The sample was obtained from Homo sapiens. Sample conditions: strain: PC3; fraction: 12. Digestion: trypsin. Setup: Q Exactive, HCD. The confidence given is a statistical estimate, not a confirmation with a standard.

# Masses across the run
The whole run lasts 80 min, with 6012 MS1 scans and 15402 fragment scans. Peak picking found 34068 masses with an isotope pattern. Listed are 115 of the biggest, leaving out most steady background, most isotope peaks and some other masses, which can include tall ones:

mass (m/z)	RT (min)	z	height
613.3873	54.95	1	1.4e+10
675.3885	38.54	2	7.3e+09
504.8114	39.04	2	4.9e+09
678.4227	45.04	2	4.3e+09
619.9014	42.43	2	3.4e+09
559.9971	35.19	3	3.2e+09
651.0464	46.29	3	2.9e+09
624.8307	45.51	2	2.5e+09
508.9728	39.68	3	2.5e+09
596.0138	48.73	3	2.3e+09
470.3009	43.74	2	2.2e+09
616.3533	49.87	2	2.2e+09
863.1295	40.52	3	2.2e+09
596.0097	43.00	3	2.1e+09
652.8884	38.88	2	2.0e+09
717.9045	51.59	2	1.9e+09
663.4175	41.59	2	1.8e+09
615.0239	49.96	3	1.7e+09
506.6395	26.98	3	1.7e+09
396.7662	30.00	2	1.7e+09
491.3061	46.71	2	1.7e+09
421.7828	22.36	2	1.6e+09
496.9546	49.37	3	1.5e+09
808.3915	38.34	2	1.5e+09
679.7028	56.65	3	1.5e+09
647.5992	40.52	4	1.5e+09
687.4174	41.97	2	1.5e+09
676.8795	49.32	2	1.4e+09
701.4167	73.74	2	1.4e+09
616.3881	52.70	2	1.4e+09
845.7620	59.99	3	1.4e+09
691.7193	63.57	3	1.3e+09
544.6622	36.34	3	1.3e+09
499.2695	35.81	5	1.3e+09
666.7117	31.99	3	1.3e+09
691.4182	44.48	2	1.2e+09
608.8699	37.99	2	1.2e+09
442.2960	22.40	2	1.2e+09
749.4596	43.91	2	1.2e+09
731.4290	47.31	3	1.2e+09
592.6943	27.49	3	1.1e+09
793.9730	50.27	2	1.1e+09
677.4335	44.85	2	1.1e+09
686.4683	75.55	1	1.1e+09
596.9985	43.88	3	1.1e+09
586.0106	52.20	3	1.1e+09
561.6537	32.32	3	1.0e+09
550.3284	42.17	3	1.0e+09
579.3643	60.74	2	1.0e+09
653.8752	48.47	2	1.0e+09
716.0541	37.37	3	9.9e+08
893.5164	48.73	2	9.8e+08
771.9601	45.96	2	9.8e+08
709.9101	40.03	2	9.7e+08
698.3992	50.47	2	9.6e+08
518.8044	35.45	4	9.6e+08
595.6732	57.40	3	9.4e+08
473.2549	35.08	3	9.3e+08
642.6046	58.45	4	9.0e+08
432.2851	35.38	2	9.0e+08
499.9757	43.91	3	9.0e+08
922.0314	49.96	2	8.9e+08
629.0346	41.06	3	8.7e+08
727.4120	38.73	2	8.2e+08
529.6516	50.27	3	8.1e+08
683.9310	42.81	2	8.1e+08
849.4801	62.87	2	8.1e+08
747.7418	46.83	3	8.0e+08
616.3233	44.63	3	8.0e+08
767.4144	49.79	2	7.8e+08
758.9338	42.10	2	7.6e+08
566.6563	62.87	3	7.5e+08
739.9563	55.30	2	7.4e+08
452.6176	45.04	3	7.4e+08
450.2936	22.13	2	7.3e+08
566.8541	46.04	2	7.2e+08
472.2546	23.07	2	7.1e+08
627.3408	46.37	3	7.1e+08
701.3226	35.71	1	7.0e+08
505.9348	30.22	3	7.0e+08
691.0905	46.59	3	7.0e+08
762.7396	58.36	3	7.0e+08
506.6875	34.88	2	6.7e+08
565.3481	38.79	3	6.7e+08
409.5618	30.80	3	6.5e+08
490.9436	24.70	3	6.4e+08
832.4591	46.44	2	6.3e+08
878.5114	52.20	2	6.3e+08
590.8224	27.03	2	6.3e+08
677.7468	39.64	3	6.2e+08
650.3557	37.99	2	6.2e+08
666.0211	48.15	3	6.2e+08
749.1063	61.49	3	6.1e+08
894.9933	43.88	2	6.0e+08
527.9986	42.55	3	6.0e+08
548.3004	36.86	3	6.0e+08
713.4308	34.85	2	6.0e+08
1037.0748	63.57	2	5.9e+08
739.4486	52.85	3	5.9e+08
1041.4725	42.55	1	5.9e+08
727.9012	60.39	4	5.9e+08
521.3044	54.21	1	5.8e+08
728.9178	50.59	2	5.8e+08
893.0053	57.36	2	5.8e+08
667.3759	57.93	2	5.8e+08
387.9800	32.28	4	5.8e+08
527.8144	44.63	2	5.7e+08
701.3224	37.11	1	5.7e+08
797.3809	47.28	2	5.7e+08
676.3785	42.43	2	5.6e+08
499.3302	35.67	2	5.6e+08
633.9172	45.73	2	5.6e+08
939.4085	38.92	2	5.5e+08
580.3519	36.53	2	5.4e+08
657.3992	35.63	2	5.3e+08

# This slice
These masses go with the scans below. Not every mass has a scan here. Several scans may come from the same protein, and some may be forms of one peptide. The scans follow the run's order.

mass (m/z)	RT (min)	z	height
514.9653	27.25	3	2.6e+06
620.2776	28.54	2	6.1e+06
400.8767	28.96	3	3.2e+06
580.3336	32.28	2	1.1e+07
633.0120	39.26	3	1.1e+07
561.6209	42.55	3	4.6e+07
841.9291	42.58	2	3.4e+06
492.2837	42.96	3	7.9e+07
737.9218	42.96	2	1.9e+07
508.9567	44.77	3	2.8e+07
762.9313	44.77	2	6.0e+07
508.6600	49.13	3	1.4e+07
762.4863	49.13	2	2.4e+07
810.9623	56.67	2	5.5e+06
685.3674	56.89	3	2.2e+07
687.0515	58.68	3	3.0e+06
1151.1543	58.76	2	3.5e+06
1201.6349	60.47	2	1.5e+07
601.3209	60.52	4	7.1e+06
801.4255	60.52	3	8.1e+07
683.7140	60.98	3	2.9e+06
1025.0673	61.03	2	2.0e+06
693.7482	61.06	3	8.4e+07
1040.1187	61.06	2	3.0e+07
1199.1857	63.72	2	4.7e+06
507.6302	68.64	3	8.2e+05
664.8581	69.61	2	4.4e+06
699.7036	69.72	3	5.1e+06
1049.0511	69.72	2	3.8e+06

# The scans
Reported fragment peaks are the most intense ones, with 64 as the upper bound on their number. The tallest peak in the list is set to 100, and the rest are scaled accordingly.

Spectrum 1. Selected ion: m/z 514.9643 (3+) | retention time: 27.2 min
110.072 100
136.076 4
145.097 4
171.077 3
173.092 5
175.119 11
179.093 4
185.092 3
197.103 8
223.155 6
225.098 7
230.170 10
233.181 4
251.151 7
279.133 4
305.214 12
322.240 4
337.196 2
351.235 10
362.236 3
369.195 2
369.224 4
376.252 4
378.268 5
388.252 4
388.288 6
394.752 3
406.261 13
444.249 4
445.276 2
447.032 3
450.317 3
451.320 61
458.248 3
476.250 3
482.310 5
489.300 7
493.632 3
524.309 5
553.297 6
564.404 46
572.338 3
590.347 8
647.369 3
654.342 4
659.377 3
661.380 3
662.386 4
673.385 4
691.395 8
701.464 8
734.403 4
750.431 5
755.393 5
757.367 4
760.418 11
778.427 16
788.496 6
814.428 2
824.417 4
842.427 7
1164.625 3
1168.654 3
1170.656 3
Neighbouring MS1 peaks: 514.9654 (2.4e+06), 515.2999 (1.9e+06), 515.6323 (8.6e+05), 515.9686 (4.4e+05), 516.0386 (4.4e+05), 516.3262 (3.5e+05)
Suggested sequence: [+304.2071]-TM[+15.9949]TTSHLK[+304.2071]
Confidence: 0.99
Lower-ranked matches: nothing close
Fragment matches: 110.072 = imm. H, 451.320 = y1, 564.404 = y2, 778.427 = b5-CH4SO, 406.261 = b1, 305.214 = cleaved tag, 351.235 = y3^2, 691.395 = b4-CH4SO, 197.103 = int(SH-CO), 701.464 = y3, 590.347 = b3-CH4SO, 225.098 = int(SH), 842.427 = b5, 489.300 = b2-CH4SO, 251.151 = int(HL), 788.496 = y4, 553.297 = b2, 223.155 = int(HL-CO), 378.268 = a1, 755.393 = b4, 654.342 = b3, 824.417 = b5-H2O, 493.632 = precursor-CH4SO^3, 394.752 = y4^2, 445.276 = y5^2, 814.428 = a5

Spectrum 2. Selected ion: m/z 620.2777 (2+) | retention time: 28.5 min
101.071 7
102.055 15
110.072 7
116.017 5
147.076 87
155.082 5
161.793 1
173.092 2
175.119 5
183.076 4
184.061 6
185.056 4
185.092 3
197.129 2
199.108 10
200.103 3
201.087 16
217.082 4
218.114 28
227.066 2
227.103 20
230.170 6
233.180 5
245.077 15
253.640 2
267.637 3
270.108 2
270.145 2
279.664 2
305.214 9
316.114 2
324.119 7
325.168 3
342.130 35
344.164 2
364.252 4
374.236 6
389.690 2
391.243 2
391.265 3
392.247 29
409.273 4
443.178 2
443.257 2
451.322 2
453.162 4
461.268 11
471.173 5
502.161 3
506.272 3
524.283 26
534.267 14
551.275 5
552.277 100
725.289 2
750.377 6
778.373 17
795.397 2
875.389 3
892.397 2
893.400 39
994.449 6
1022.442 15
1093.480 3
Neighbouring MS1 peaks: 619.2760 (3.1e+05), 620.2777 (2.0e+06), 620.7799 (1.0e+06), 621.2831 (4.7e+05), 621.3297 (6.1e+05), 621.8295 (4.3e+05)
Suggested sequence: [+304.2071]-SC[+57.0215]PEDEAQ
Confidence: 0.99
Lower-ranked matches: nothing close
Fragment matches: 552.277 = b2, 147.076 = y1, 893.400 = b5, 342.130 = int(PED), 392.247 = b1, 218.114 = y2, 524.283 = a2, 227.103 = int(PE), 778.373 = b4, 201.087 = y2-NH3, 1022.442 = b6, 245.077 = int(ED), 102.055 = imm. E, 534.267 = b2-H2O, 199.108 = int(PE-CO), 305.214 = cleaved tag, 324.119 = int(PED-H2O), 101.071 = imm. Q, 750.377 = a4, 994.449 = a6, 471.173 = int(PEDE), 217.082 = int(ED-CO), 364.252 = a1, 502.161 = int(C[+57.0215]PED), 1093.480 = b7, 875.389 = b5-H2O, 200.103 = y2-H2O, 227.066 = int(ED-H2O), 316.114 = int(DEA)

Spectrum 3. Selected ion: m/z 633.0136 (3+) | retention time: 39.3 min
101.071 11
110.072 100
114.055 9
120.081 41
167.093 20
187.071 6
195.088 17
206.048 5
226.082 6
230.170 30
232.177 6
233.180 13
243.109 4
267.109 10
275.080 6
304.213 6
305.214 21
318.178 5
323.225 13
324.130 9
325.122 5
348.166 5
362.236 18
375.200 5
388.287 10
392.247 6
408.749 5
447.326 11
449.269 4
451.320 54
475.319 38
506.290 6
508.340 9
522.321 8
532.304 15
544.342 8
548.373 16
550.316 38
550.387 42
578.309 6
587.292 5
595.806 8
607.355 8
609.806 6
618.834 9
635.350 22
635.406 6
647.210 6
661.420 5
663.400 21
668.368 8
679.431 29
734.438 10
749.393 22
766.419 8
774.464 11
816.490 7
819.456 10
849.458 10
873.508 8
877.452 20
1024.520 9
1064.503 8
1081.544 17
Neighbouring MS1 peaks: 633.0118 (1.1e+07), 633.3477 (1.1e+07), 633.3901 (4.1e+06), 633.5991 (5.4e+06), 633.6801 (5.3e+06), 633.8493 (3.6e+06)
Suggested sequence: [+304.2071]-GLC[+57.0215]NQFGHEVK[+304.2071]
Confidence: 0.99
Lower-ranked matches: nothing close
Fragment matches: 110.072 = imm. H, 451.320 = y1, 550.387 = y2, 120.081 = imm. F, 475.319 = b2, 679.431 = y3, 749.393 = b4, 635.350 = b3, 305.214 = cleaved tag, 877.452 = b5, 167.093 = int(GH-CO), 362.236 = b1, 1081.544 = b7, 195.088 = int(GH), 101.071 = imm. Q, 447.326 = a2, 849.458 = a5, 267.109 = int(HE), 324.130 = int(GHE), 1024.520 = b6, 873.508 = y5, 607.355 = a3, 816.490 = y4, 275.080 = int(C[+57.0215]N), 609.806 = b8^2, 408.749 = y4^2, 661.420 = y3-H2O, 243.109 = int(NQ)

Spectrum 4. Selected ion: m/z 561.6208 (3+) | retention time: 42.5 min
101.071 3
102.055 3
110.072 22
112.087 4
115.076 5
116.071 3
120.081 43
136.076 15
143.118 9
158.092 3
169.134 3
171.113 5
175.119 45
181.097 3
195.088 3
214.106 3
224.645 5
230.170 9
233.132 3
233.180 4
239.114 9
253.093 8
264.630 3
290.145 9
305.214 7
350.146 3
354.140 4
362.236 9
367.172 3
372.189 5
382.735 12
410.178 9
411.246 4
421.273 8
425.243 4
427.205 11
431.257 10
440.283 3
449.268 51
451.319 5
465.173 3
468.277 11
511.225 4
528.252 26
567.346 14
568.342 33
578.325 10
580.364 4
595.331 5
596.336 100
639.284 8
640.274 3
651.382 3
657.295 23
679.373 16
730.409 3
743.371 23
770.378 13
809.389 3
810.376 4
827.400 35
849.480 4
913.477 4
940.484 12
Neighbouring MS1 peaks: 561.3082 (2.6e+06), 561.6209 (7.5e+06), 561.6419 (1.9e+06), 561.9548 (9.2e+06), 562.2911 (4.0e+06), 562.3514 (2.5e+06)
Suggested sequence: [+304.2071]-GSFM[+15.9949]LGLETHDR
Confidence: 0.99
Lower-ranked matches: nothing close
Fragment matches: 596.336 = b3, 449.268 = b2, 175.119 = y1, 120.081 = imm. F, 827.400 = y7, 568.342 = a3, 528.252 = y4, 743.371 = b4, 657.295 = y5, 110.072 = imm. H, 679.373 = b4-CH4SO, 770.378 = y6, 940.484 = y8, 427.205 = y3, 431.257 = b2-H2O, 578.325 = b3-H2O, 143.118 = int(LG-CO), 290.145 = y2, 410.178 = y3-NH3, 362.236 = b1, 239.114 = int(TH), 421.273 = a2, 253.093 = int(HD), 639.284 = y5-H2O, 305.214 = cleaved tag, 171.113 = int(LG), 849.480 = b6-CH4SO, 810.376 = y7-NH3, 913.477 = b6, 511.225 = y4-NH3, 112.087 = imm. R-NH3, 354.140 = int(THD), 158.092 = y1-NH3, 214.106 = y3^2, 640.274 = y5-NH3, 809.389 = y7-H2O, 264.630 = y4^2, 102.055 = imm. E

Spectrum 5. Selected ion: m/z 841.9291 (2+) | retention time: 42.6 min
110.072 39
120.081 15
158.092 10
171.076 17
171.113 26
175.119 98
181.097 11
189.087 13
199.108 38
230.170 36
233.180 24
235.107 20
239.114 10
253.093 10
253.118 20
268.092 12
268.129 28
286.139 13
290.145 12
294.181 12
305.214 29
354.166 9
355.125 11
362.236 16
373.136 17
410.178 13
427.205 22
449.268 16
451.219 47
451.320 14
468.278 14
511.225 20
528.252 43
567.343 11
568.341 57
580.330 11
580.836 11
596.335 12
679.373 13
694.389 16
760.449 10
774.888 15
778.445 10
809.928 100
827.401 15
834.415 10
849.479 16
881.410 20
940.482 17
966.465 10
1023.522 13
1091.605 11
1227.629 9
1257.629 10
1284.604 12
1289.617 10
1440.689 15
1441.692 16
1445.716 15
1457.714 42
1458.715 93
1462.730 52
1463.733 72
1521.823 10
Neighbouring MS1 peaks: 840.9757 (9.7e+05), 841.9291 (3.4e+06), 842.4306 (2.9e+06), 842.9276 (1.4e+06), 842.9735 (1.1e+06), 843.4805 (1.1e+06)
The same neutral mass as scan 4, in a different charge state and at about the same time. Recurring here: scan 4's b2, b3, y1, y2, y3, y4, y7 and y8.
Suggested sequence: [+304.2071]-GSFM[+15.9949]LGLETHDR
Confidence: 0.99
Lower-ranked matches: nothing close
Fragment matches: 809.928 = precursor-CH4SO^2, 175.119 = y1, 568.341 = a3, 528.252 = y4, 110.072 = imm. H, 305.214 = cleaved tag, 427.205 = y3, 511.225 = y4-NH3, 940.482 = y8, 362.236 = b1, 449.268 = b2, 849.479 = b6-CH4SO, 120.081 = imm. F, 827.401 = y7, 1023.522 = y9-CH4SO, 679.373 = b4-CH4SO, 410.178 = y3-NH3, 596.335 = b3, 290.145 = y2, 1091.605 = b8-CH4SO, 158.092 = y1-NH3, 1257.629 = y11-CH4SO

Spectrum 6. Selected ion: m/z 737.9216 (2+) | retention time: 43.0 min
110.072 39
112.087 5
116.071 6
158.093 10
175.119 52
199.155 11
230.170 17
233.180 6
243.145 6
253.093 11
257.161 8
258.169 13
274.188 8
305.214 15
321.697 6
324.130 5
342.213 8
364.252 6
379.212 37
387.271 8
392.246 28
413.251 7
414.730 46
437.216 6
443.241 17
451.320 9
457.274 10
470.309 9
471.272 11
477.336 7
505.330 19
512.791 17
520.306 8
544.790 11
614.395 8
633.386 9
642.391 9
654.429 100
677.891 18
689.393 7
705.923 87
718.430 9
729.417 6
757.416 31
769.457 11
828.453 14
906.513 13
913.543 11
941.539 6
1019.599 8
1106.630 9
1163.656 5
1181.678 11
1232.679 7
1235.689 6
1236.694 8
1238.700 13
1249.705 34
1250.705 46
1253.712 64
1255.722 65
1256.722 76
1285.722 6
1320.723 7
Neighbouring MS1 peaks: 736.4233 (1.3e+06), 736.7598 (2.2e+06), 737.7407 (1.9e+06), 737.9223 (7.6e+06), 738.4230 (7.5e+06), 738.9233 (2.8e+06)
Suggested sequence: [+304.2071]-SLHDAIM[+15.9949]IVR
Confidence: 0.99
Lower-ranked matches: nothing close
Fragment matches: 654.429 = y6-CH4SO, 705.923 = precursor-CH4SO^2, 175.119 = y1, 414.730 = b5^2, 110.072 = imm. H, 757.416 = b4, 392.246 = b1, 505.330 = b2, 305.214 = cleaved tag, 828.453 = b5, 906.513 = y8-CH4SO, 471.272 = b6^2, 544.790 = b7^2, 769.457 = y7-CH4SO, 913.543 = a6, 158.093 = y1-NH3, 642.391 = b3, 718.430 = y6, 470.309 = y4-CH4SO, 1019.599 = y9-CH4SO, 614.395 = a3, 387.271 = y3, 274.188 = y2, 257.161 = y2-NH3, 477.336 = a2, 364.252 = a1, 941.539 = b6, 437.216 = int(LHDA), 729.417 = a4, 324.130 = int(HDA), 112.087 = imm. R-NH3

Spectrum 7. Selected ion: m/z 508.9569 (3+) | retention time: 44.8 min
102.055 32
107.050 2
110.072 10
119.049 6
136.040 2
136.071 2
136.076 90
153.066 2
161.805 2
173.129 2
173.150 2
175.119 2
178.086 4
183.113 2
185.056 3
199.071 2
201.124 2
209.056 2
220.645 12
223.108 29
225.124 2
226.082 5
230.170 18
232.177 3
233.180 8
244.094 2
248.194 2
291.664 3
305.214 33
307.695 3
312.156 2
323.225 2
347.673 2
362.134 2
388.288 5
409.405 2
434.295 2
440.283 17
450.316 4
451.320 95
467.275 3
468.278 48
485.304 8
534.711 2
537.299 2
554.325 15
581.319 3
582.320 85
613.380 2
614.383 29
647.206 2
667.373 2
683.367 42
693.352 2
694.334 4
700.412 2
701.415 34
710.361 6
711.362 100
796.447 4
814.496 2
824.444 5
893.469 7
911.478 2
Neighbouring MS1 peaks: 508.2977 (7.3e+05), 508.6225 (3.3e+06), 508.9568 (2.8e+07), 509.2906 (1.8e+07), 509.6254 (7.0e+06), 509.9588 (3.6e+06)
Suggested sequence: [+304.2071]-YNELSYK[+304.2071]
Confidence: 0.99
Lower-ranked matches: nothing close
Fragment matches: 711.362 = b3, 451.320 = y1, 136.076 = imm. Y, 582.320 = b2, 468.278 = b1, 683.367 = a3, 701.415 = y3, 305.214 = cleaved tag, 102.055 = imm. E, 614.383 = y2, 440.283 = a1, 554.325 = a2, 893.469 = b5-H2O, 226.082 = int(NE-H2O), 824.444 = b4, 796.447 = a4, 694.334 = b3-NH3, 307.695 = y2^2, 201.124 = int(LS), 693.352 = b3-H2O, 911.478 = b5, 244.094 = int(NE), 173.129 = int(LS-CO), 434.295 = y1-NH3, 814.496 = y4, 183.113 = int(LS-H2O)

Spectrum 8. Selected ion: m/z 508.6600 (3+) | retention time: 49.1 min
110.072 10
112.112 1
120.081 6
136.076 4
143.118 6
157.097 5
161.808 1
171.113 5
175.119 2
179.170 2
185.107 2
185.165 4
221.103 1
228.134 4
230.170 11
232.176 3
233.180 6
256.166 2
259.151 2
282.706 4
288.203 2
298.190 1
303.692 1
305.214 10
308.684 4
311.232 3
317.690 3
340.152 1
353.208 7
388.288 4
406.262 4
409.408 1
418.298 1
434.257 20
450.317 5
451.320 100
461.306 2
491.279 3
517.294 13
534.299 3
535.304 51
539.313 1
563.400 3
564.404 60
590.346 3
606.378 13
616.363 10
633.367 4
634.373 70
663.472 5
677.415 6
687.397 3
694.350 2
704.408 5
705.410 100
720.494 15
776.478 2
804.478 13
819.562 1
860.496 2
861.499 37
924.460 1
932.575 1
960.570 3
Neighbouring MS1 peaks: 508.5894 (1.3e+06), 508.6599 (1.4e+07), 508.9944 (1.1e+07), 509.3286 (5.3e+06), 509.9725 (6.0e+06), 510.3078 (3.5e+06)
Suggested sequence: [+304.2071]-ESILGGVLK[+304.2071]
Confidence: 0.99
Lower-ranked matches: nothing close
Fragment matches: 451.320 = y1, 634.373 = b3, 564.404 = y2, 861.499 = b6, 434.257 = b1, 720.494 = y4, 606.378 = a3, 804.478 = b5, 305.214 = cleaved tag, 616.363 = b3-H2O, 143.118 = int(LG-CO), 663.472 = y3, 157.097 = int(GV), 171.113 = int(LG), 228.134 = int(LGG), 282.706 = y2^2, 406.262 = a1, 960.570 = b7, 776.478 = a5, 932.575 = a7

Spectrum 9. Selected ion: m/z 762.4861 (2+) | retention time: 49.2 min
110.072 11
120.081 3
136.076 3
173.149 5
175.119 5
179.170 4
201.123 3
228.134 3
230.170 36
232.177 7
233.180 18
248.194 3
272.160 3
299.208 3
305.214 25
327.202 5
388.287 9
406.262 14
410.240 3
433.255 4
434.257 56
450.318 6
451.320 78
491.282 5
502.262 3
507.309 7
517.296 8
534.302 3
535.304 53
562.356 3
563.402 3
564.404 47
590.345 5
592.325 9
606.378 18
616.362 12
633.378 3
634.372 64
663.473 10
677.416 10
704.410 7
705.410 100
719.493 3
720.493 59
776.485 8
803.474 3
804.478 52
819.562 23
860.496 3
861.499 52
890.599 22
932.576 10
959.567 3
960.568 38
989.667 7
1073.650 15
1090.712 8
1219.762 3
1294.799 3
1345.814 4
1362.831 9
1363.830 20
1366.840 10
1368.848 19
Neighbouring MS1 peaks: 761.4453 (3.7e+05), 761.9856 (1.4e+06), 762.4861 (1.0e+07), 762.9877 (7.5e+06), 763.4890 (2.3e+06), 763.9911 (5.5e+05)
Same neutral mass as scan 8, in a different charge state and at about the same time. Recurring here: that scan's b3, b5, b6, b7, y1, y2, y3 and y4.
Suggested sequence: [+304.2071]-ESILGGVLK[+304.2071]
Confidence: 0.98
Lower-ranked matches: nothing close
Fragment matches: 451.320 = y1, 634.372 = b3, 720.493 = y4, 434.257 = b1, 861.499 = b6, 804.478 = b5, 564.404 = y2, 960.568 = b7, 305.214 = cleaved tag, 890.599 = y6, 606.378 = a3, 1073.650 = b8, 406.262 = a1, 616.362 = b3-H2O, 663.473 = y3, 932.576 = a7, 1090.712 = y8, 776.485 = a5, 327.202 = int(LGGV), 201.123 = int(SI), 228.134 = int(LGG)

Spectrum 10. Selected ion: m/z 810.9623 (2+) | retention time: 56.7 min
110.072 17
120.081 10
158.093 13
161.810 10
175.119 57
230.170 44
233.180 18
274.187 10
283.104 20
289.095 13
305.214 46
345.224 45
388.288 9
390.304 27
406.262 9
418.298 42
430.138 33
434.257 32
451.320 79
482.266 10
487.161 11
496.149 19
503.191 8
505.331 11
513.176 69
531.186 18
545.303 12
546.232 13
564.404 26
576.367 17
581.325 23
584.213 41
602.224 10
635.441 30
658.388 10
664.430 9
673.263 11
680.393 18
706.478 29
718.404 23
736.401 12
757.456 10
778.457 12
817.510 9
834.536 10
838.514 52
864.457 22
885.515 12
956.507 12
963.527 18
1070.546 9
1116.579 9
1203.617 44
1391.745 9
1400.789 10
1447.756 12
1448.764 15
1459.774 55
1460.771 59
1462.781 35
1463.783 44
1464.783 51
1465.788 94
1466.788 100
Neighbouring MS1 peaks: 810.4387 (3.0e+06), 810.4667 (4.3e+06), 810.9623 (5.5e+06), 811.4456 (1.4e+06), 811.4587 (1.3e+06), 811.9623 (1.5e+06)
Suggested sequence: [+304.2071]-ISAC[+57.0215]QVIAEAVR
Confidence: 0.90
Lower-ranked matches: nothing close
Fragment matches: 175.119 = y1, 305.214 = cleaved tag, 345.224 = y3, 1203.617 = y11, 418.298 = b1, 434.257 = y8-H2O^2, 390.304 = a1, 864.457 = b5, 963.527 = b6, 576.367 = b3, 158.093 = y1-NH3, 736.401 = b4, 545.303 = y5, 885.515 = y8, 505.331 = b2, 274.187 = y2, 757.456 = y7, 658.388 = y6, 1116.579 = y10

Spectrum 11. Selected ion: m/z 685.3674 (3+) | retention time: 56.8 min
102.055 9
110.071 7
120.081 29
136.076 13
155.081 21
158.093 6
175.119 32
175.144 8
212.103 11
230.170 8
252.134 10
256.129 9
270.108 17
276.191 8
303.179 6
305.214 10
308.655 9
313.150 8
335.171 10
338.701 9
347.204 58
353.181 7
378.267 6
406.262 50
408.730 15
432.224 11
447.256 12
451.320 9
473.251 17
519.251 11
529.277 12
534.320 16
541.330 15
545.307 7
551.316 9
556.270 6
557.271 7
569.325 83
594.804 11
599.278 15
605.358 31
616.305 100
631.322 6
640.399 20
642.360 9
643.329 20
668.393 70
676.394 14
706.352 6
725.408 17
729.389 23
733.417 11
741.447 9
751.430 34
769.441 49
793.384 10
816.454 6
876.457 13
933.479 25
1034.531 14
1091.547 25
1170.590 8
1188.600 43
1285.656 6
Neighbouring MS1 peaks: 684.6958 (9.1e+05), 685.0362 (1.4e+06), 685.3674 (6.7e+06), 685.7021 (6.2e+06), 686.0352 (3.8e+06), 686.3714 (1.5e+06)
Suggested sequence: [+304.2071]-TYVTPPGTGFLPGDTAR
Confidence: 0.99
Lower-ranked matches: nothing close
Fragment matches: 616.305 = y6, 569.325 = b2, 668.393 = b3, 347.204 = y3, 406.262 = b1, 769.441 = b4, 1188.600 = y12, 751.430 = b4-H2O, 175.119 = y1, 120.081 = imm. F, 933.479 = y9, 1091.547 = y11, 729.389 = y7, 155.081 = int(PG), 640.399 = a3, 643.329 = y13^2, 270.108 = int(PGD), 541.330 = a2, 599.278 = y6-NH3, 1034.531 = y10, 876.457 = y8, 136.076 = imm. Y, 519.251 = y5, 594.804 = y12^2, 305.214 = cleaved tag, 252.134 = int(PPG), 308.655 = y6^2, 551.316 = b2-H2O, 256.129 = int(PGT), 741.447 = a4, 313.150 = int(PGTG), 1170.590 = y12-H2O, 353.181 = int(TPPG), 557.271 = int(PPGTGF), 158.093 = y1-NH3, 378.267 = a1, 1285.656 = y13

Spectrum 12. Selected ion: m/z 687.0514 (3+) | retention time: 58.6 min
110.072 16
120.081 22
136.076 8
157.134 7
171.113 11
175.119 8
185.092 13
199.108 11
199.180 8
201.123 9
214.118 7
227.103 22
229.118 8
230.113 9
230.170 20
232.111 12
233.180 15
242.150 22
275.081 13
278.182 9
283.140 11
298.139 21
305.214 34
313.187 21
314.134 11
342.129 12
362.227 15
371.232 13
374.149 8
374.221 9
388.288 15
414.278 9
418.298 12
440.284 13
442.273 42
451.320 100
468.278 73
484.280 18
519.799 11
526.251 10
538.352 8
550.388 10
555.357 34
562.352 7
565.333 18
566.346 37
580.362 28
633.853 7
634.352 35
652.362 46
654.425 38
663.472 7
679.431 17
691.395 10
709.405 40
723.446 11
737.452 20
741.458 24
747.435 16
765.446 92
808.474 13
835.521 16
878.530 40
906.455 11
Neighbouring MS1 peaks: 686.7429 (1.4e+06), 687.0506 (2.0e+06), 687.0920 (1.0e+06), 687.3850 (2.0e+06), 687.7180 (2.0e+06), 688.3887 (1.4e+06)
Suggested sequence: [+304.2071]-YPSIIVNC[+57.0215]VEEK[+304.2071]
Confidence: 0.99
Lower-ranked matches: nothing close
Fragment matches: 451.320 = y1, 765.446 = b4, 468.278 = b1, 652.362 = b3, 878.530 = b5, 709.405 = y3, 634.352 = b3-H2O, 305.214 = cleaved tag, 580.362 = y2, 737.452 = a4, 565.333 = b2, 747.435 = b4-H2O, 440.284 = a1, 185.092 = int(PS), 275.081 = int(NC[+57.0215]), 808.474 = y4, 691.395 = y3-H2O, 201.123 = int(SI), 136.076 = imm. Y, 374.149 = int(VNC[+57.0215]), 229.118 = int(VE), 214.118 = int(VN), 562.352 = y2-H2O

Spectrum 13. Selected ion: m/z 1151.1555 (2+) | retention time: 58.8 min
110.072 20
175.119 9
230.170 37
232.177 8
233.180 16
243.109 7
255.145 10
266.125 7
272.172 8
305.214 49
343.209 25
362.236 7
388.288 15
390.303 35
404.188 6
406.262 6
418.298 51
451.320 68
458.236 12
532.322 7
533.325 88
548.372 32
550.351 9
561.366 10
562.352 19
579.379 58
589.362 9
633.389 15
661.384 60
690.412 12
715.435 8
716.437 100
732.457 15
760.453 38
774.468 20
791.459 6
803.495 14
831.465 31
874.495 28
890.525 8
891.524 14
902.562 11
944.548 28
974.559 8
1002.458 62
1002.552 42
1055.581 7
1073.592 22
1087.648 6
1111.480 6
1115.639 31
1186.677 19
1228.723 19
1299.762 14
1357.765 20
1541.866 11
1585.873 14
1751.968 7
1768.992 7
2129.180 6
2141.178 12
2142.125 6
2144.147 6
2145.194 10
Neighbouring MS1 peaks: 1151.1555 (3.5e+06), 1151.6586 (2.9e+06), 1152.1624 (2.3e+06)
Suggested sequence: [+304.2071]-IDQVNQLLELDHQK[+304.2071]
Confidence: 0.99
Lower-ranked matches: nothing close
Fragment matches: 716.437 = y3, 533.325 = b2, 451.320 = y1, 661.384 = b3, 579.379 = y2, 418.298 = b1, 305.214 = cleaved tag, 1002.552 = b6, 760.453 = b4, 390.303 = a1, 831.465 = y4, 1115.639 = b7, 874.495 = b5, 944.548 = y5, 1073.592 = y6, 1357.765 = b9, 110.072 = imm. H, 1186.677 = y7, 562.352 = y2-NH3, 1228.723 = b8, 732.457 = a4, 633.389 = a3, 1585.873 = b11, 1299.762 = y8, 1541.866 = y10, 561.366 = y2-H2O, 974.559 = a6, 1055.581 = y6-H2O, 1751.968 = y12-NH3, 266.125 = int(HQ), 243.109 = int(NQ), 1768.992 = y12, 1087.648 = a7

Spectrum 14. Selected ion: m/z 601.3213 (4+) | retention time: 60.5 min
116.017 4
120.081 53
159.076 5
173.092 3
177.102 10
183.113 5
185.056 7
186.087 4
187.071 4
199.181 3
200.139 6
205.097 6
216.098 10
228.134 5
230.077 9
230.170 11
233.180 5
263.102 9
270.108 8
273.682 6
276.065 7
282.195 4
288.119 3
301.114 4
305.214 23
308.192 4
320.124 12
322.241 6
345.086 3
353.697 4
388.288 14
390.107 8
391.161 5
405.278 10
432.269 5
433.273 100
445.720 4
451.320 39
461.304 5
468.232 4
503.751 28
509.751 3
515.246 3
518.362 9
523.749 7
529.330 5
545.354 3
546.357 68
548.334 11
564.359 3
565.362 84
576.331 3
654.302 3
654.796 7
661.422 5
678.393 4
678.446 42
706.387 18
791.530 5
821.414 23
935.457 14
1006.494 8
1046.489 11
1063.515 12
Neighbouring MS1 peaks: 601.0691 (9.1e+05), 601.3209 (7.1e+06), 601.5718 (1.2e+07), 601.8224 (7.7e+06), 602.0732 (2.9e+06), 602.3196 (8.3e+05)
Suggested sequence: [+304.2071]-QLC[+57.0215]DNAGFDATNILNK[+304.2071]
Confidence: 0.99
Lower-ranked matches: nothing close
Fragment matches: 433.273 = b1, 565.362 = y2, 546.357 = b2, 120.081 = imm. F, 678.446 = y3, 451.320 = y1, 305.214 = cleaved tag, 821.414 = b4, 706.387 = b3, 935.457 = b5, 1063.515 = b7, 320.124 = int(GFD), 1046.489 = b7-NH3, 548.334 = y2-NH3, 216.098 = int(TN), 177.102 = int(GF-CO), 405.278 = a1, 263.102 = int(FD), 518.362 = a2, 230.077 = int(DN), 390.107 = int(C[+57.0215]DN), 1006.494 = b6, 270.108 = int(DAT-H2O), 276.065 = int(C[+57.0215]D), 205.097 = int(GF), 200.139 = int(NI-CO), 529.330 = b2-NH3, 791.530 = y4, 661.422 = y3-NH3, 228.134 = int(NI), 159.076 = int(DA-CO), 391.161 = int(AGFD), 187.071 = int(DA), 186.087 = int(NA), 678.393 = a3, 301.114 = int(DNA), 173.092 = int(AT), 288.119 = int(DAT)

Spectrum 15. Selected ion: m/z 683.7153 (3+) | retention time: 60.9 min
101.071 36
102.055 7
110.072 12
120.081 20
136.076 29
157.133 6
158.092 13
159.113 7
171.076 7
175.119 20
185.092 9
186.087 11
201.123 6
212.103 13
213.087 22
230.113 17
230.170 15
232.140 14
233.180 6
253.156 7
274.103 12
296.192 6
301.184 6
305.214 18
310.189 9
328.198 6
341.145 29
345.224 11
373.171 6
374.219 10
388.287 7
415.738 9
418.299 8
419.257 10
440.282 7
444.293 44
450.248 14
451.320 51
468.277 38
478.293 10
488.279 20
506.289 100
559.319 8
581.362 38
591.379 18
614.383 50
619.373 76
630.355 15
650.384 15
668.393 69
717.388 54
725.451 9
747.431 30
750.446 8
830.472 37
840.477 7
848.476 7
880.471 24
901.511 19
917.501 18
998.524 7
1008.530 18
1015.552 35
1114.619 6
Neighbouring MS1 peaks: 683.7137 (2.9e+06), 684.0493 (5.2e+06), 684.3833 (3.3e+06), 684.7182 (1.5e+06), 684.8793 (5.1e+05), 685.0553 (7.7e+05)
Suggested sequence: [+304.2071]-GGSIQTSVNALSADVLGR
Confidence: 0.99
Lower-ranked matches: nothing close
Fragment matches: 506.289 = b3, 619.373 = b4, 717.388 = y7, 444.293 = y4, 830.472 = y8, 101.071 = imm. Q, 1015.552 = y10, 747.431 = b5, 175.119 = y1, 488.279 = b3-H2O, 901.511 = y9, 591.379 = a4, 305.214 = cleaved tag, 917.501 = b7-H2O, 230.113 = int(QT), 630.355 = y6, 232.140 = y2, 212.103 = int(QT-H2O), 158.092 = y1-NH3, 274.103 = int(SAD), 345.224 = y3, 186.087 = int(NA), 478.293 = a3, 419.257 = b2, 415.738 = y8^2, 559.319 = y5, 848.476 = b6, 998.524 = y10-NH3, 1114.619 = y11, 201.123 = int(SI), 373.171 = int(SADV), 328.198 = y3-NH3

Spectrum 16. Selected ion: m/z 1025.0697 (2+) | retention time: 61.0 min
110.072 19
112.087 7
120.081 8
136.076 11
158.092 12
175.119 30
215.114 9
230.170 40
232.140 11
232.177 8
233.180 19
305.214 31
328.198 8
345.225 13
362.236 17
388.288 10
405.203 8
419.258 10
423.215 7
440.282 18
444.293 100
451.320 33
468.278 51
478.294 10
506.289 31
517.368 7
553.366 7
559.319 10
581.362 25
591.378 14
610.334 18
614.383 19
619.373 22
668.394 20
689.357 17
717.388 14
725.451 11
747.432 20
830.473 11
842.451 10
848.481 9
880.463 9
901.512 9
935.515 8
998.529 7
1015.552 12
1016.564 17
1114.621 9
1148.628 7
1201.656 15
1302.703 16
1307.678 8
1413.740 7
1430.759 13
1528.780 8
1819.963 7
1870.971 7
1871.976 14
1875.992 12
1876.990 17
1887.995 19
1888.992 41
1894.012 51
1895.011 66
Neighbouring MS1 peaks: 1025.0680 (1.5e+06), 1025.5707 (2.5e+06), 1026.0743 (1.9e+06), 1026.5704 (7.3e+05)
The same neutral mass as scan 15, at another charge and at about the same time. Shared peaks include scan 15's y3, y4, y5, y7, y8, y9, y10 and y11.
Suggested sequence: [+304.2071]-GGSIQTSVNALSADVLGR
Confidence: 0.99
Lower-ranked matches: nothing close
Fragment matches: 444.293 = y4, 506.289 = b3, 305.214 = cleaved tag, 175.119 = y1, 619.373 = b4, 747.432 = b5, 362.236 = b1, 1302.703 = y13, 1201.656 = y12, 717.388 = y7, 591.378 = a4, 1430.759 = y14, 345.225 = y3, 158.092 = y1-NH3, 1015.552 = y10, 830.473 = y8, 232.140 = y2, 419.258 = b2, 478.294 = a3, 559.319 = y5, 848.481 = b6, 901.512 = y9, 1114.621 = y11, 215.114 = y2-NH3, 328.198 = y3-NH3, 935.515 = b7, 1148.628 = b9, 1413.740 = y14-NH3, 112.087 = imm. R-NH3, 998.529 = y10-NH3

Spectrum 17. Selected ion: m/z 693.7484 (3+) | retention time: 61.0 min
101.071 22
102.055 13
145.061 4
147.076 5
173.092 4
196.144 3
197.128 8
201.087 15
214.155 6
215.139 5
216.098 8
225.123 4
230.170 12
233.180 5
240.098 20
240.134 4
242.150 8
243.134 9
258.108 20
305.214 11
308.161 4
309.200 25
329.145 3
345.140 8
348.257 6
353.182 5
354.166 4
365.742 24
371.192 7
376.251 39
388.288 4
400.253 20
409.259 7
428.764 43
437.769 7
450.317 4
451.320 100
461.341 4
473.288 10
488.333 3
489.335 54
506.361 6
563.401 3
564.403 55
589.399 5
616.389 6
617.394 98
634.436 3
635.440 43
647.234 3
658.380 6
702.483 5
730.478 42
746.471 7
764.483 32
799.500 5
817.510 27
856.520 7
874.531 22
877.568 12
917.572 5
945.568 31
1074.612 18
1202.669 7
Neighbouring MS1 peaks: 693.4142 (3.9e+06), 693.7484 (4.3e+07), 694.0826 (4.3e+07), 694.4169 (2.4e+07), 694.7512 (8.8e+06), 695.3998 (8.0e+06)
Suggested sequence: [+304.2071]-AIQLSGAEQLEALK[+304.2071]
Confidence: 0.99
Lower-ranked matches: nothing close
Fragment matches: 451.320 = y1, 617.394 = b3, 564.403 = y2, 489.335 = b2, 635.440 = y3, 730.478 = b4, 376.251 = b1, 764.483 = y4, 945.568 = b7, 817.510 = b5, 101.071 = imm. Q, 874.531 = b6, 258.108 = int(EQ), 240.098 = int(EQ-H2O), 1074.612 = b8, 201.087 = int(AE), 102.055 = imm. E, 877.568 = y5, 305.214 = cleaved tag, 243.134 = int(LE), 345.140 = int(SGAE), 216.098 = int(SGA), 242.150 = int(IQ), 856.520 = b6-H2O, 371.192 = int(EQL), 746.471 = y4-H2O, 1202.669 = b9, 214.155 = int(IQ-CO), 348.257 = a1, 799.500 = b5-H2O, 353.182 = int(EQL-H2O), 702.483 = a4, 215.139 = int(LE-CO), 589.399 = a3, 917.572 = a7, 461.341 = a2, 173.092 = int(AE-CO), 225.123 = int(LE-H2O), 145.061 = int(SG), 329.145 = int(AEQ)

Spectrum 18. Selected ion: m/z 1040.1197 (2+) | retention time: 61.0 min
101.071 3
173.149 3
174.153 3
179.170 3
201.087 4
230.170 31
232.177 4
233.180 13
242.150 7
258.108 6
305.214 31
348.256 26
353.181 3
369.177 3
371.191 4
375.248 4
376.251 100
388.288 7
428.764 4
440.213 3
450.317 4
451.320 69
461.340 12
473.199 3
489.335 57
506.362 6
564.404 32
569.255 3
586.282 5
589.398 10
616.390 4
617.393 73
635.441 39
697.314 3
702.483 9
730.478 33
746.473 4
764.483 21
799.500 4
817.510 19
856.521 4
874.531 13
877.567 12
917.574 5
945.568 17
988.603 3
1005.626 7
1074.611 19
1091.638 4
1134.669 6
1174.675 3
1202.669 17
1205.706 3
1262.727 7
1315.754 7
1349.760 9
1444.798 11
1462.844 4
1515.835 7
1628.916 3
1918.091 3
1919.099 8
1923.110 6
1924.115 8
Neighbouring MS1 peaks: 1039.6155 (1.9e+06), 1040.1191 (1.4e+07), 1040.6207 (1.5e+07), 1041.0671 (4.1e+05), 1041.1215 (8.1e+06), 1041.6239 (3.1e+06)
The same neutral mass as scan 17, in a different charge state and at about the same time. The peaks in common include scan 17's b7, b8, b9, y1, y2, y3, y4 and y5.
Suggested sequence: [+304.2071]-AIQLSGAEQLEALK[+304.2071]
Confidence: 0.99
Lower-ranked matches: nothing close
Fragment matches: 376.251 = b1, 617.393 = b3, 451.320 = y1, 489.335 = b2, 635.441 = y3, 730.478 = b4, 564.404 = y2, 305.214 = cleaved tag, 348.256 = a1, 764.483 = y4, 817.510 = b5, 1074.611 = b8, 945.568 = b7, 1202.669 = b9, 874.531 = b6, 461.340 = a2, 877.567 = y5, 1444.798 = b11, 589.398 = a3, 1349.760 = y10, 702.483 = a4, 242.150 = int(IQ), 1005.626 = y6, 1315.754 = b10, 1262.727 = y9, 1515.835 = b12, 1134.669 = y7, 258.108 = int(EQ), 917.574 = a7, 799.500 = b5-H2O, 1462.844 = y11, 746.473 = y4-H2O, 856.521 = b6-H2O, 201.087 = int(AE), 371.191 = int(EQL), 988.603 = y6-NH3, 1174.675 = a9, 101.071 = imm. Q, 1628.916 = b13, 1205.706 = y8, 353.181 = int(EQL-H2O)

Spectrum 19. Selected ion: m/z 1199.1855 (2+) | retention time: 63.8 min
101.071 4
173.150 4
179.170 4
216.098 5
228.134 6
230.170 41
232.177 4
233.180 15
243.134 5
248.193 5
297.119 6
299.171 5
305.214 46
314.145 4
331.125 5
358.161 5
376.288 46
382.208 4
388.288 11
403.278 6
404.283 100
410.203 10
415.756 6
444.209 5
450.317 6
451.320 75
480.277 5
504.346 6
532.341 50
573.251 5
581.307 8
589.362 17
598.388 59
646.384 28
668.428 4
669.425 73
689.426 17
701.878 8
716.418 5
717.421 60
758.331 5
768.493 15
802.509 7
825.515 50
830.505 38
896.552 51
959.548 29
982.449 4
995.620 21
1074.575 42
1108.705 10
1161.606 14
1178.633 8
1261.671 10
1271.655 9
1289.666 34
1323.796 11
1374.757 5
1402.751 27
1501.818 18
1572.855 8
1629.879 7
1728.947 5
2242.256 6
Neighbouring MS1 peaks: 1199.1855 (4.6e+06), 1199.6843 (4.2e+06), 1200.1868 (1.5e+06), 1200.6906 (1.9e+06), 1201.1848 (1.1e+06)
Suggested sequence: [+304.2071]-VQGGALEDSQLVAGVAFK[+304.2071]
Confidence: 0.99
Lower-ranked matches: nothing close
Fragment matches: 404.283 = b1, 451.320 = y1, 669.425 = y3, 717.421 = b5, 598.388 = y2, 896.552 = y6, 825.515 = y5, 532.341 = b2, 305.214 = cleaved tag, 376.288 = a1, 1074.575 = b8, 830.505 = b6, 1289.666 = b10, 959.548 = b7, 646.384 = b4, 1402.751 = b11, 995.620 = y7, 1501.818 = b12, 689.426 = a5, 589.362 = b3, 768.493 = y4, 1161.606 = b9, 1323.796 = y10, 1108.705 = y8, 1261.671 = a10, 1271.655 = b10-H2O, 1572.855 = b13, 802.509 = a6, 1629.879 = b14, 228.134 = int(VAG), 504.346 = a2, 331.125 = int(DSQ), 1728.947 = b15, 1374.757 = a11, 358.161 = int(LED), 299.171 = int(GGAL), 216.098 = int(SQ), 243.134 = int(LE), 444.209 = int(DSQL), 101.071 = imm. Q, 314.145 = int(QGGA)

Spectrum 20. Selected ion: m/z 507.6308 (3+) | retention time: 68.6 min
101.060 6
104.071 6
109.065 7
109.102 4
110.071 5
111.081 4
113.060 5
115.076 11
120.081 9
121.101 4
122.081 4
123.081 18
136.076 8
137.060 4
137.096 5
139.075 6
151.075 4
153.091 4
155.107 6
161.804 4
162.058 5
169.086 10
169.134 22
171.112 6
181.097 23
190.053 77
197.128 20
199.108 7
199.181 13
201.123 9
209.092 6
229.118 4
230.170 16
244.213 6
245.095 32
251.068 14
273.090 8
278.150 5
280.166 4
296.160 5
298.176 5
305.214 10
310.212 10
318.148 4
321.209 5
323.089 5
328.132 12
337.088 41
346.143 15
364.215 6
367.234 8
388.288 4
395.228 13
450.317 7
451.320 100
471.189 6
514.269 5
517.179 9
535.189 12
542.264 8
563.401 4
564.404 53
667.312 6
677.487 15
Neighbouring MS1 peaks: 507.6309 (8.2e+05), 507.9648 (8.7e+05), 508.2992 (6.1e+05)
Suggested sequence: [+42.0106]-M[+15.9949]M[+15.9949]PTPVILLK[+304.2071]
Confidence: 0.99
Lower-ranked matches: nothing close
Fragment matches: 451.320 = y1, 190.053 = b1, 564.404 = y2, 337.088 = b2, 677.487 = y3, 346.143 = int(M[+15.9949]PT), 395.228 = int(PTPV), 328.132 = int(M[+15.9949]PT-H2O), 535.189 = b4, 305.214 = cleaved tag, 310.212 = int(PVI), 517.179 = b4-H2O, 273.090 = b2-CH4SO, 667.312 = b6-CH4SO, 471.189 = b4-CH4SO, 296.160 = int(PTP), 278.150 = int(PTP-H2O), 162.058 = a1, 298.176 = int(TPV), 280.166 = int(TPV-H2O)

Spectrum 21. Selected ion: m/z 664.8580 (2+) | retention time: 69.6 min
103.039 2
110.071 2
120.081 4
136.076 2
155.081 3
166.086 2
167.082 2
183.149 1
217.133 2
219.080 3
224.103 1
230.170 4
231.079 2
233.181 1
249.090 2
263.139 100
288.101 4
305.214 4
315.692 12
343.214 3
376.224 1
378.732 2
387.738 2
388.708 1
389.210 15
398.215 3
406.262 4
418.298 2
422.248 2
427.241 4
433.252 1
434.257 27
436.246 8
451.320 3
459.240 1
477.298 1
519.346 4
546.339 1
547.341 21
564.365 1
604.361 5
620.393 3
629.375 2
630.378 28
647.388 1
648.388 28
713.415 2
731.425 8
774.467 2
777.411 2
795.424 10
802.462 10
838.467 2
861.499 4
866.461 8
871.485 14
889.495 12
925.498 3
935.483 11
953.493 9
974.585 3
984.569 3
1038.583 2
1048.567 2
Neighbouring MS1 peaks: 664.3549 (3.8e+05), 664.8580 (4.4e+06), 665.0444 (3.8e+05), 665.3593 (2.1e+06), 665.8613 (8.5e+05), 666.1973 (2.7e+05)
Suggested sequence: [+304.2071]-ELTM[+15.9949]ASLPF
Confidence: 0.99
Lower-ranked matches: nothing close
Fragment matches: 263.139 = y2, 630.378 = b3-H2O, 648.388 = b3, 434.257 = b1, 547.341 = b2, 889.495 = b6-CH4SO, 935.483 = b6-H2O, 802.462 = b5-CH4SO, 795.424 = b4, 953.493 = b6, 731.425 = b4-CH4SO, 866.461 = b5, 406.262 = a1, 120.081 = imm. F, 519.346 = a2, 305.214 = cleaved tag, 620.393 = a3, 925.498 = a6, 219.080 = int(M[+15.9949]A), 838.467 = a5, 166.086 = y1, 1048.567 = b7-H2O, 777.411 = b4-H2O, 231.079 = int(TM[+15.9949]-H2O), 249.090 = int(TM[+15.9949]), 376.224 = y3

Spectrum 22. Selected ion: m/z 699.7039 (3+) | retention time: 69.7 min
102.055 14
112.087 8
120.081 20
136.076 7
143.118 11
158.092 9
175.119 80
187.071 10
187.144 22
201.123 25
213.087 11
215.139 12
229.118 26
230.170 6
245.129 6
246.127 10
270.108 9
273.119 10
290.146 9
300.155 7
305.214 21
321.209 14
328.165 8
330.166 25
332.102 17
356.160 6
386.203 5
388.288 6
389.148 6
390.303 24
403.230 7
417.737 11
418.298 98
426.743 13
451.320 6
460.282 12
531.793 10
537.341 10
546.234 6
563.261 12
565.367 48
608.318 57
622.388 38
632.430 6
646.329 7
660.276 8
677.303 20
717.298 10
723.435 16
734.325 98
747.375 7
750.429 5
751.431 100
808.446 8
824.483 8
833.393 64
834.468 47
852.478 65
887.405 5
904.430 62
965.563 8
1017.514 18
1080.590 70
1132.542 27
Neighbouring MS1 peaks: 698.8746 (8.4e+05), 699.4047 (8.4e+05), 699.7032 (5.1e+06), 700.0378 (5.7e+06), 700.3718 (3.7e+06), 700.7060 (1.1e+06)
Suggested sequence: [+304.2071]-IFGETIDIAVGNC[+57.0215]LDR
Confidence: 0.99
Lower-ranked matches: nothing close
Fragment matches: 751.431 = b4, 418.298 = b1, 734.325 = y6, 175.119 = y1, 1080.590 = b7, 852.478 = b5, 833.393 = y7, 904.430 = y8, 565.367 = b2, 834.468 = b5-H2O, 622.388 = b3, 1132.542 = y10, 229.118 = int(ID), 201.123 = int(ID-CO), 330.166 = int(TID), 390.303 = a1, 187.144 = int(TI-CO), 305.214 = cleaved tag, 677.303 = y5, 120.081 = imm. F, 1017.514 = y9, 332.102 = int(GNC[+57.0215]), 723.435 = a4, 102.055 = imm. E, 563.261 = y4, 215.139 = int(TI), 273.119 = y2-NH3, 187.071 = int(GE), 717.298 = y6-NH3, 158.092 = y1-NH3, 290.146 = y2, 112.087 = imm. R-NH3, 660.276 = y5-NH3, 824.483 = a5, 965.563 = b6, 403.230 = y3, 300.155 = int(DIA), 546.234 = y4-NH3, 389.148 = int(C[+57.0215]LD), 887.405 = y8-NH3, 386.203 = y3-NH3

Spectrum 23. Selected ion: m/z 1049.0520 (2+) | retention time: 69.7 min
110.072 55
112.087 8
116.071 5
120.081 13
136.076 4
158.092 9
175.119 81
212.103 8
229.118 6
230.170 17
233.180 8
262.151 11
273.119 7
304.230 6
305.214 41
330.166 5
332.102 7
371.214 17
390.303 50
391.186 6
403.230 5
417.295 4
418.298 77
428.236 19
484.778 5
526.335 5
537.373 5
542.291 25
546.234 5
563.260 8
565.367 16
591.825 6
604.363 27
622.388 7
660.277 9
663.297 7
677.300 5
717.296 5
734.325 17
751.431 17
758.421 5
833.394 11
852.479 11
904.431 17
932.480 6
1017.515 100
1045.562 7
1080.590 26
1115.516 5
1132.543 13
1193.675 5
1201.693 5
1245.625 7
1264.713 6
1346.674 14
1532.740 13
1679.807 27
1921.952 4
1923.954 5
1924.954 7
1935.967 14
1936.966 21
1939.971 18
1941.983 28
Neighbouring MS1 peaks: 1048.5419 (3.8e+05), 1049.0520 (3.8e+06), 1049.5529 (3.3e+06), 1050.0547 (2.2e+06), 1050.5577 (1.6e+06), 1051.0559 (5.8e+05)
The same neutral mass as scan 22, at another charge and at about the same time. Shared peaks include scan 22's y3, y4, y5, y6, y7, y8, y9 and y10.
Suggested sequence: [+304.2071]-IFGETIDIAVGNC[+57.0215]LDR
Confidence: 0.99
Lower-ranked matches: nothing close
Fragment matches: 1017.515 = y9, 175.119 = y1, 418.298 = b1, 390.303 = a1, 305.214 = cleaved tag, 1679.807 = y15, 1080.590 = b7, 734.325 = y6, 751.431 = b4, 904.431 = y8, 565.367 = b2, 1346.674 = y12, 120.081 = imm. F, 1132.543 = y10, 1532.740 = y14, 833.394 = y7, 852.479 = b5, 158.092 = y1-NH3, 660.277 = y5-NH3, 563.260 = y4, 112.087 = imm. R-NH3, 622.388 = b3, 1245.625 = y11, 273.119 = y2-NH3, 332.102 = int(GNC[+57.0215]), 229.118 = int(ID), 1264.713 = b9, 677.300 = y5, 717.296 = y6-NH3, 1193.675 = b8, 537.373 = a2, 403.230 = y3, 1115.516 = y10-NH3, 330.166 = int(TID), 546.234 = y4-NH3

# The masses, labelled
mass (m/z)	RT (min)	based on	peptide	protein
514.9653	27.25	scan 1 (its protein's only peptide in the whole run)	[+304.2071]-TM[+15.9949]TTSHLK[+304.2071]	DRAP1 (rests on one peptide)
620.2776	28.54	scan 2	[+304.2071]-SC[+57.0215]PEDEAQ	CBX3
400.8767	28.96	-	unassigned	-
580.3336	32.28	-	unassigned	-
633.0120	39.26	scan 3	[+304.2071]-GLC[+57.0215]NQFGHEVK[+304.2071]	XRN2
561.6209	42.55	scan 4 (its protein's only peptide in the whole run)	[+304.2071]-GSFM[+15.9949]LGLETHDR	COPS5 (rests on one peptide)
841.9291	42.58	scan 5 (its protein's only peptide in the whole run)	[+304.2071]-GSFM[+15.9949]LGLETHDR	COPS5 (rests on one peptide)
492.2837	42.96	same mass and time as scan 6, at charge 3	[+304.2071]-SLHDAIM[+15.9949]IVR	CCT7
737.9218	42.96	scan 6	[+304.2071]-SLHDAIM[+15.9949]IVR	CCT7
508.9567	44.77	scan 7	[+304.2071]-YNELSYK[+304.2071]	COPS4
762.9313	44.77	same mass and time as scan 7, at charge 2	[+304.2071]-YNELSYK[+304.2071]	COPS4
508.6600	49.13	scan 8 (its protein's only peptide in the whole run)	[+304.2071]-ESILGGVLK[+304.2071]	DOCK7 (rests on one peptide)
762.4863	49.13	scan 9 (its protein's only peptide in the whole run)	[+304.2071]-ESILGGVLK[+304.2071]	DOCK7 (rests on one peptide)
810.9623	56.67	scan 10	[+304.2071]-ISAC[+57.0215]QVIAEAVR	CCT7
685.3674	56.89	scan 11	[+304.2071]-TYVTPPGTGFLPGDTAR	OSGEP
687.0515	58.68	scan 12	[+304.2071]-YPSIIVNC[+57.0215]VEEK[+304.2071]	XRN2
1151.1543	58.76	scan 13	[+304.2071]-IDQVNQLLELDHQK[+304.2071]	COPS2
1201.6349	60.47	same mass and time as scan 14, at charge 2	[+304.2071]-QLC[+57.0215]DNAGFDATNILNK[+304.2071]	CCT7
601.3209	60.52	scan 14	[+304.2071]-QLC[+57.0215]DNAGFDATNILNK[+304.2071]	CCT7
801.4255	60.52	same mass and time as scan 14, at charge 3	[+304.2071]-QLC[+57.0215]DNAGFDATNILNK[+304.2071]	CCT7
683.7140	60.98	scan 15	[+304.2071]-GGSIQTSVNALSADVLGR	CCT7
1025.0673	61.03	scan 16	[+304.2071]-GGSIQTSVNALSADVLGR	CCT7
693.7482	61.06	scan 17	[+304.2071]-AIQLSGAEQLEALK[+304.2071]	COPS4
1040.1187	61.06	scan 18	[+304.2071]-AIQLSGAEQLEALK[+304.2071]	COPS4
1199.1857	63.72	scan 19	[+304.2071]-VQGGALEDSQLVAGVAFK[+304.2071]	CCT7
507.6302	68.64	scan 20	[+42.0106]-M[+15.9949]M[+15.9949]PTPVILLK[+304.2071]	CCT7
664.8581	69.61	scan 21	[+304.2071]-ELTM[+15.9949]ASLPF	XRN2
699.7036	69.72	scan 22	[+304.2071]-IFGETIDIAVGNC[+57.0215]LDR	OSGEP
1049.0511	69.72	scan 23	[+304.2071]-IFGETIDIAVGNC[+57.0215]LDR	OSGEP

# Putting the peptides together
- Scans 3, 12 and 21: 3 peptides of 5'-3' exoribonuclease 2 (XRN2, Q9H0D6). These scans cover residues 14-25, 264-274 and 316-324 of its 950 residues.
- Scans 6, 10, 14, 15, 16, 19 and 20: 6 peptides of T-complex protein 1 subunit eta (CCT7, Q99832). These scans cover residues 1-10, 26-37, 200-217, 327-344, 388-397 and 448-463 of its 543 residues.
- Scans 7, 17 and 18: 2 peptides of COP9 signalosome complex subunit 4 (COPS4, Q9BT78). These scans cover residues 33-46 and 208-214 of its 406 residues.
- Scans 11, 22 and 23: 2 peptides of tRNA N6-adenosine threonylcarbamoyltransferase (OSGEP, Q9NPF4). These scans cover residues 31-47 and 148-163 of its 335 residues.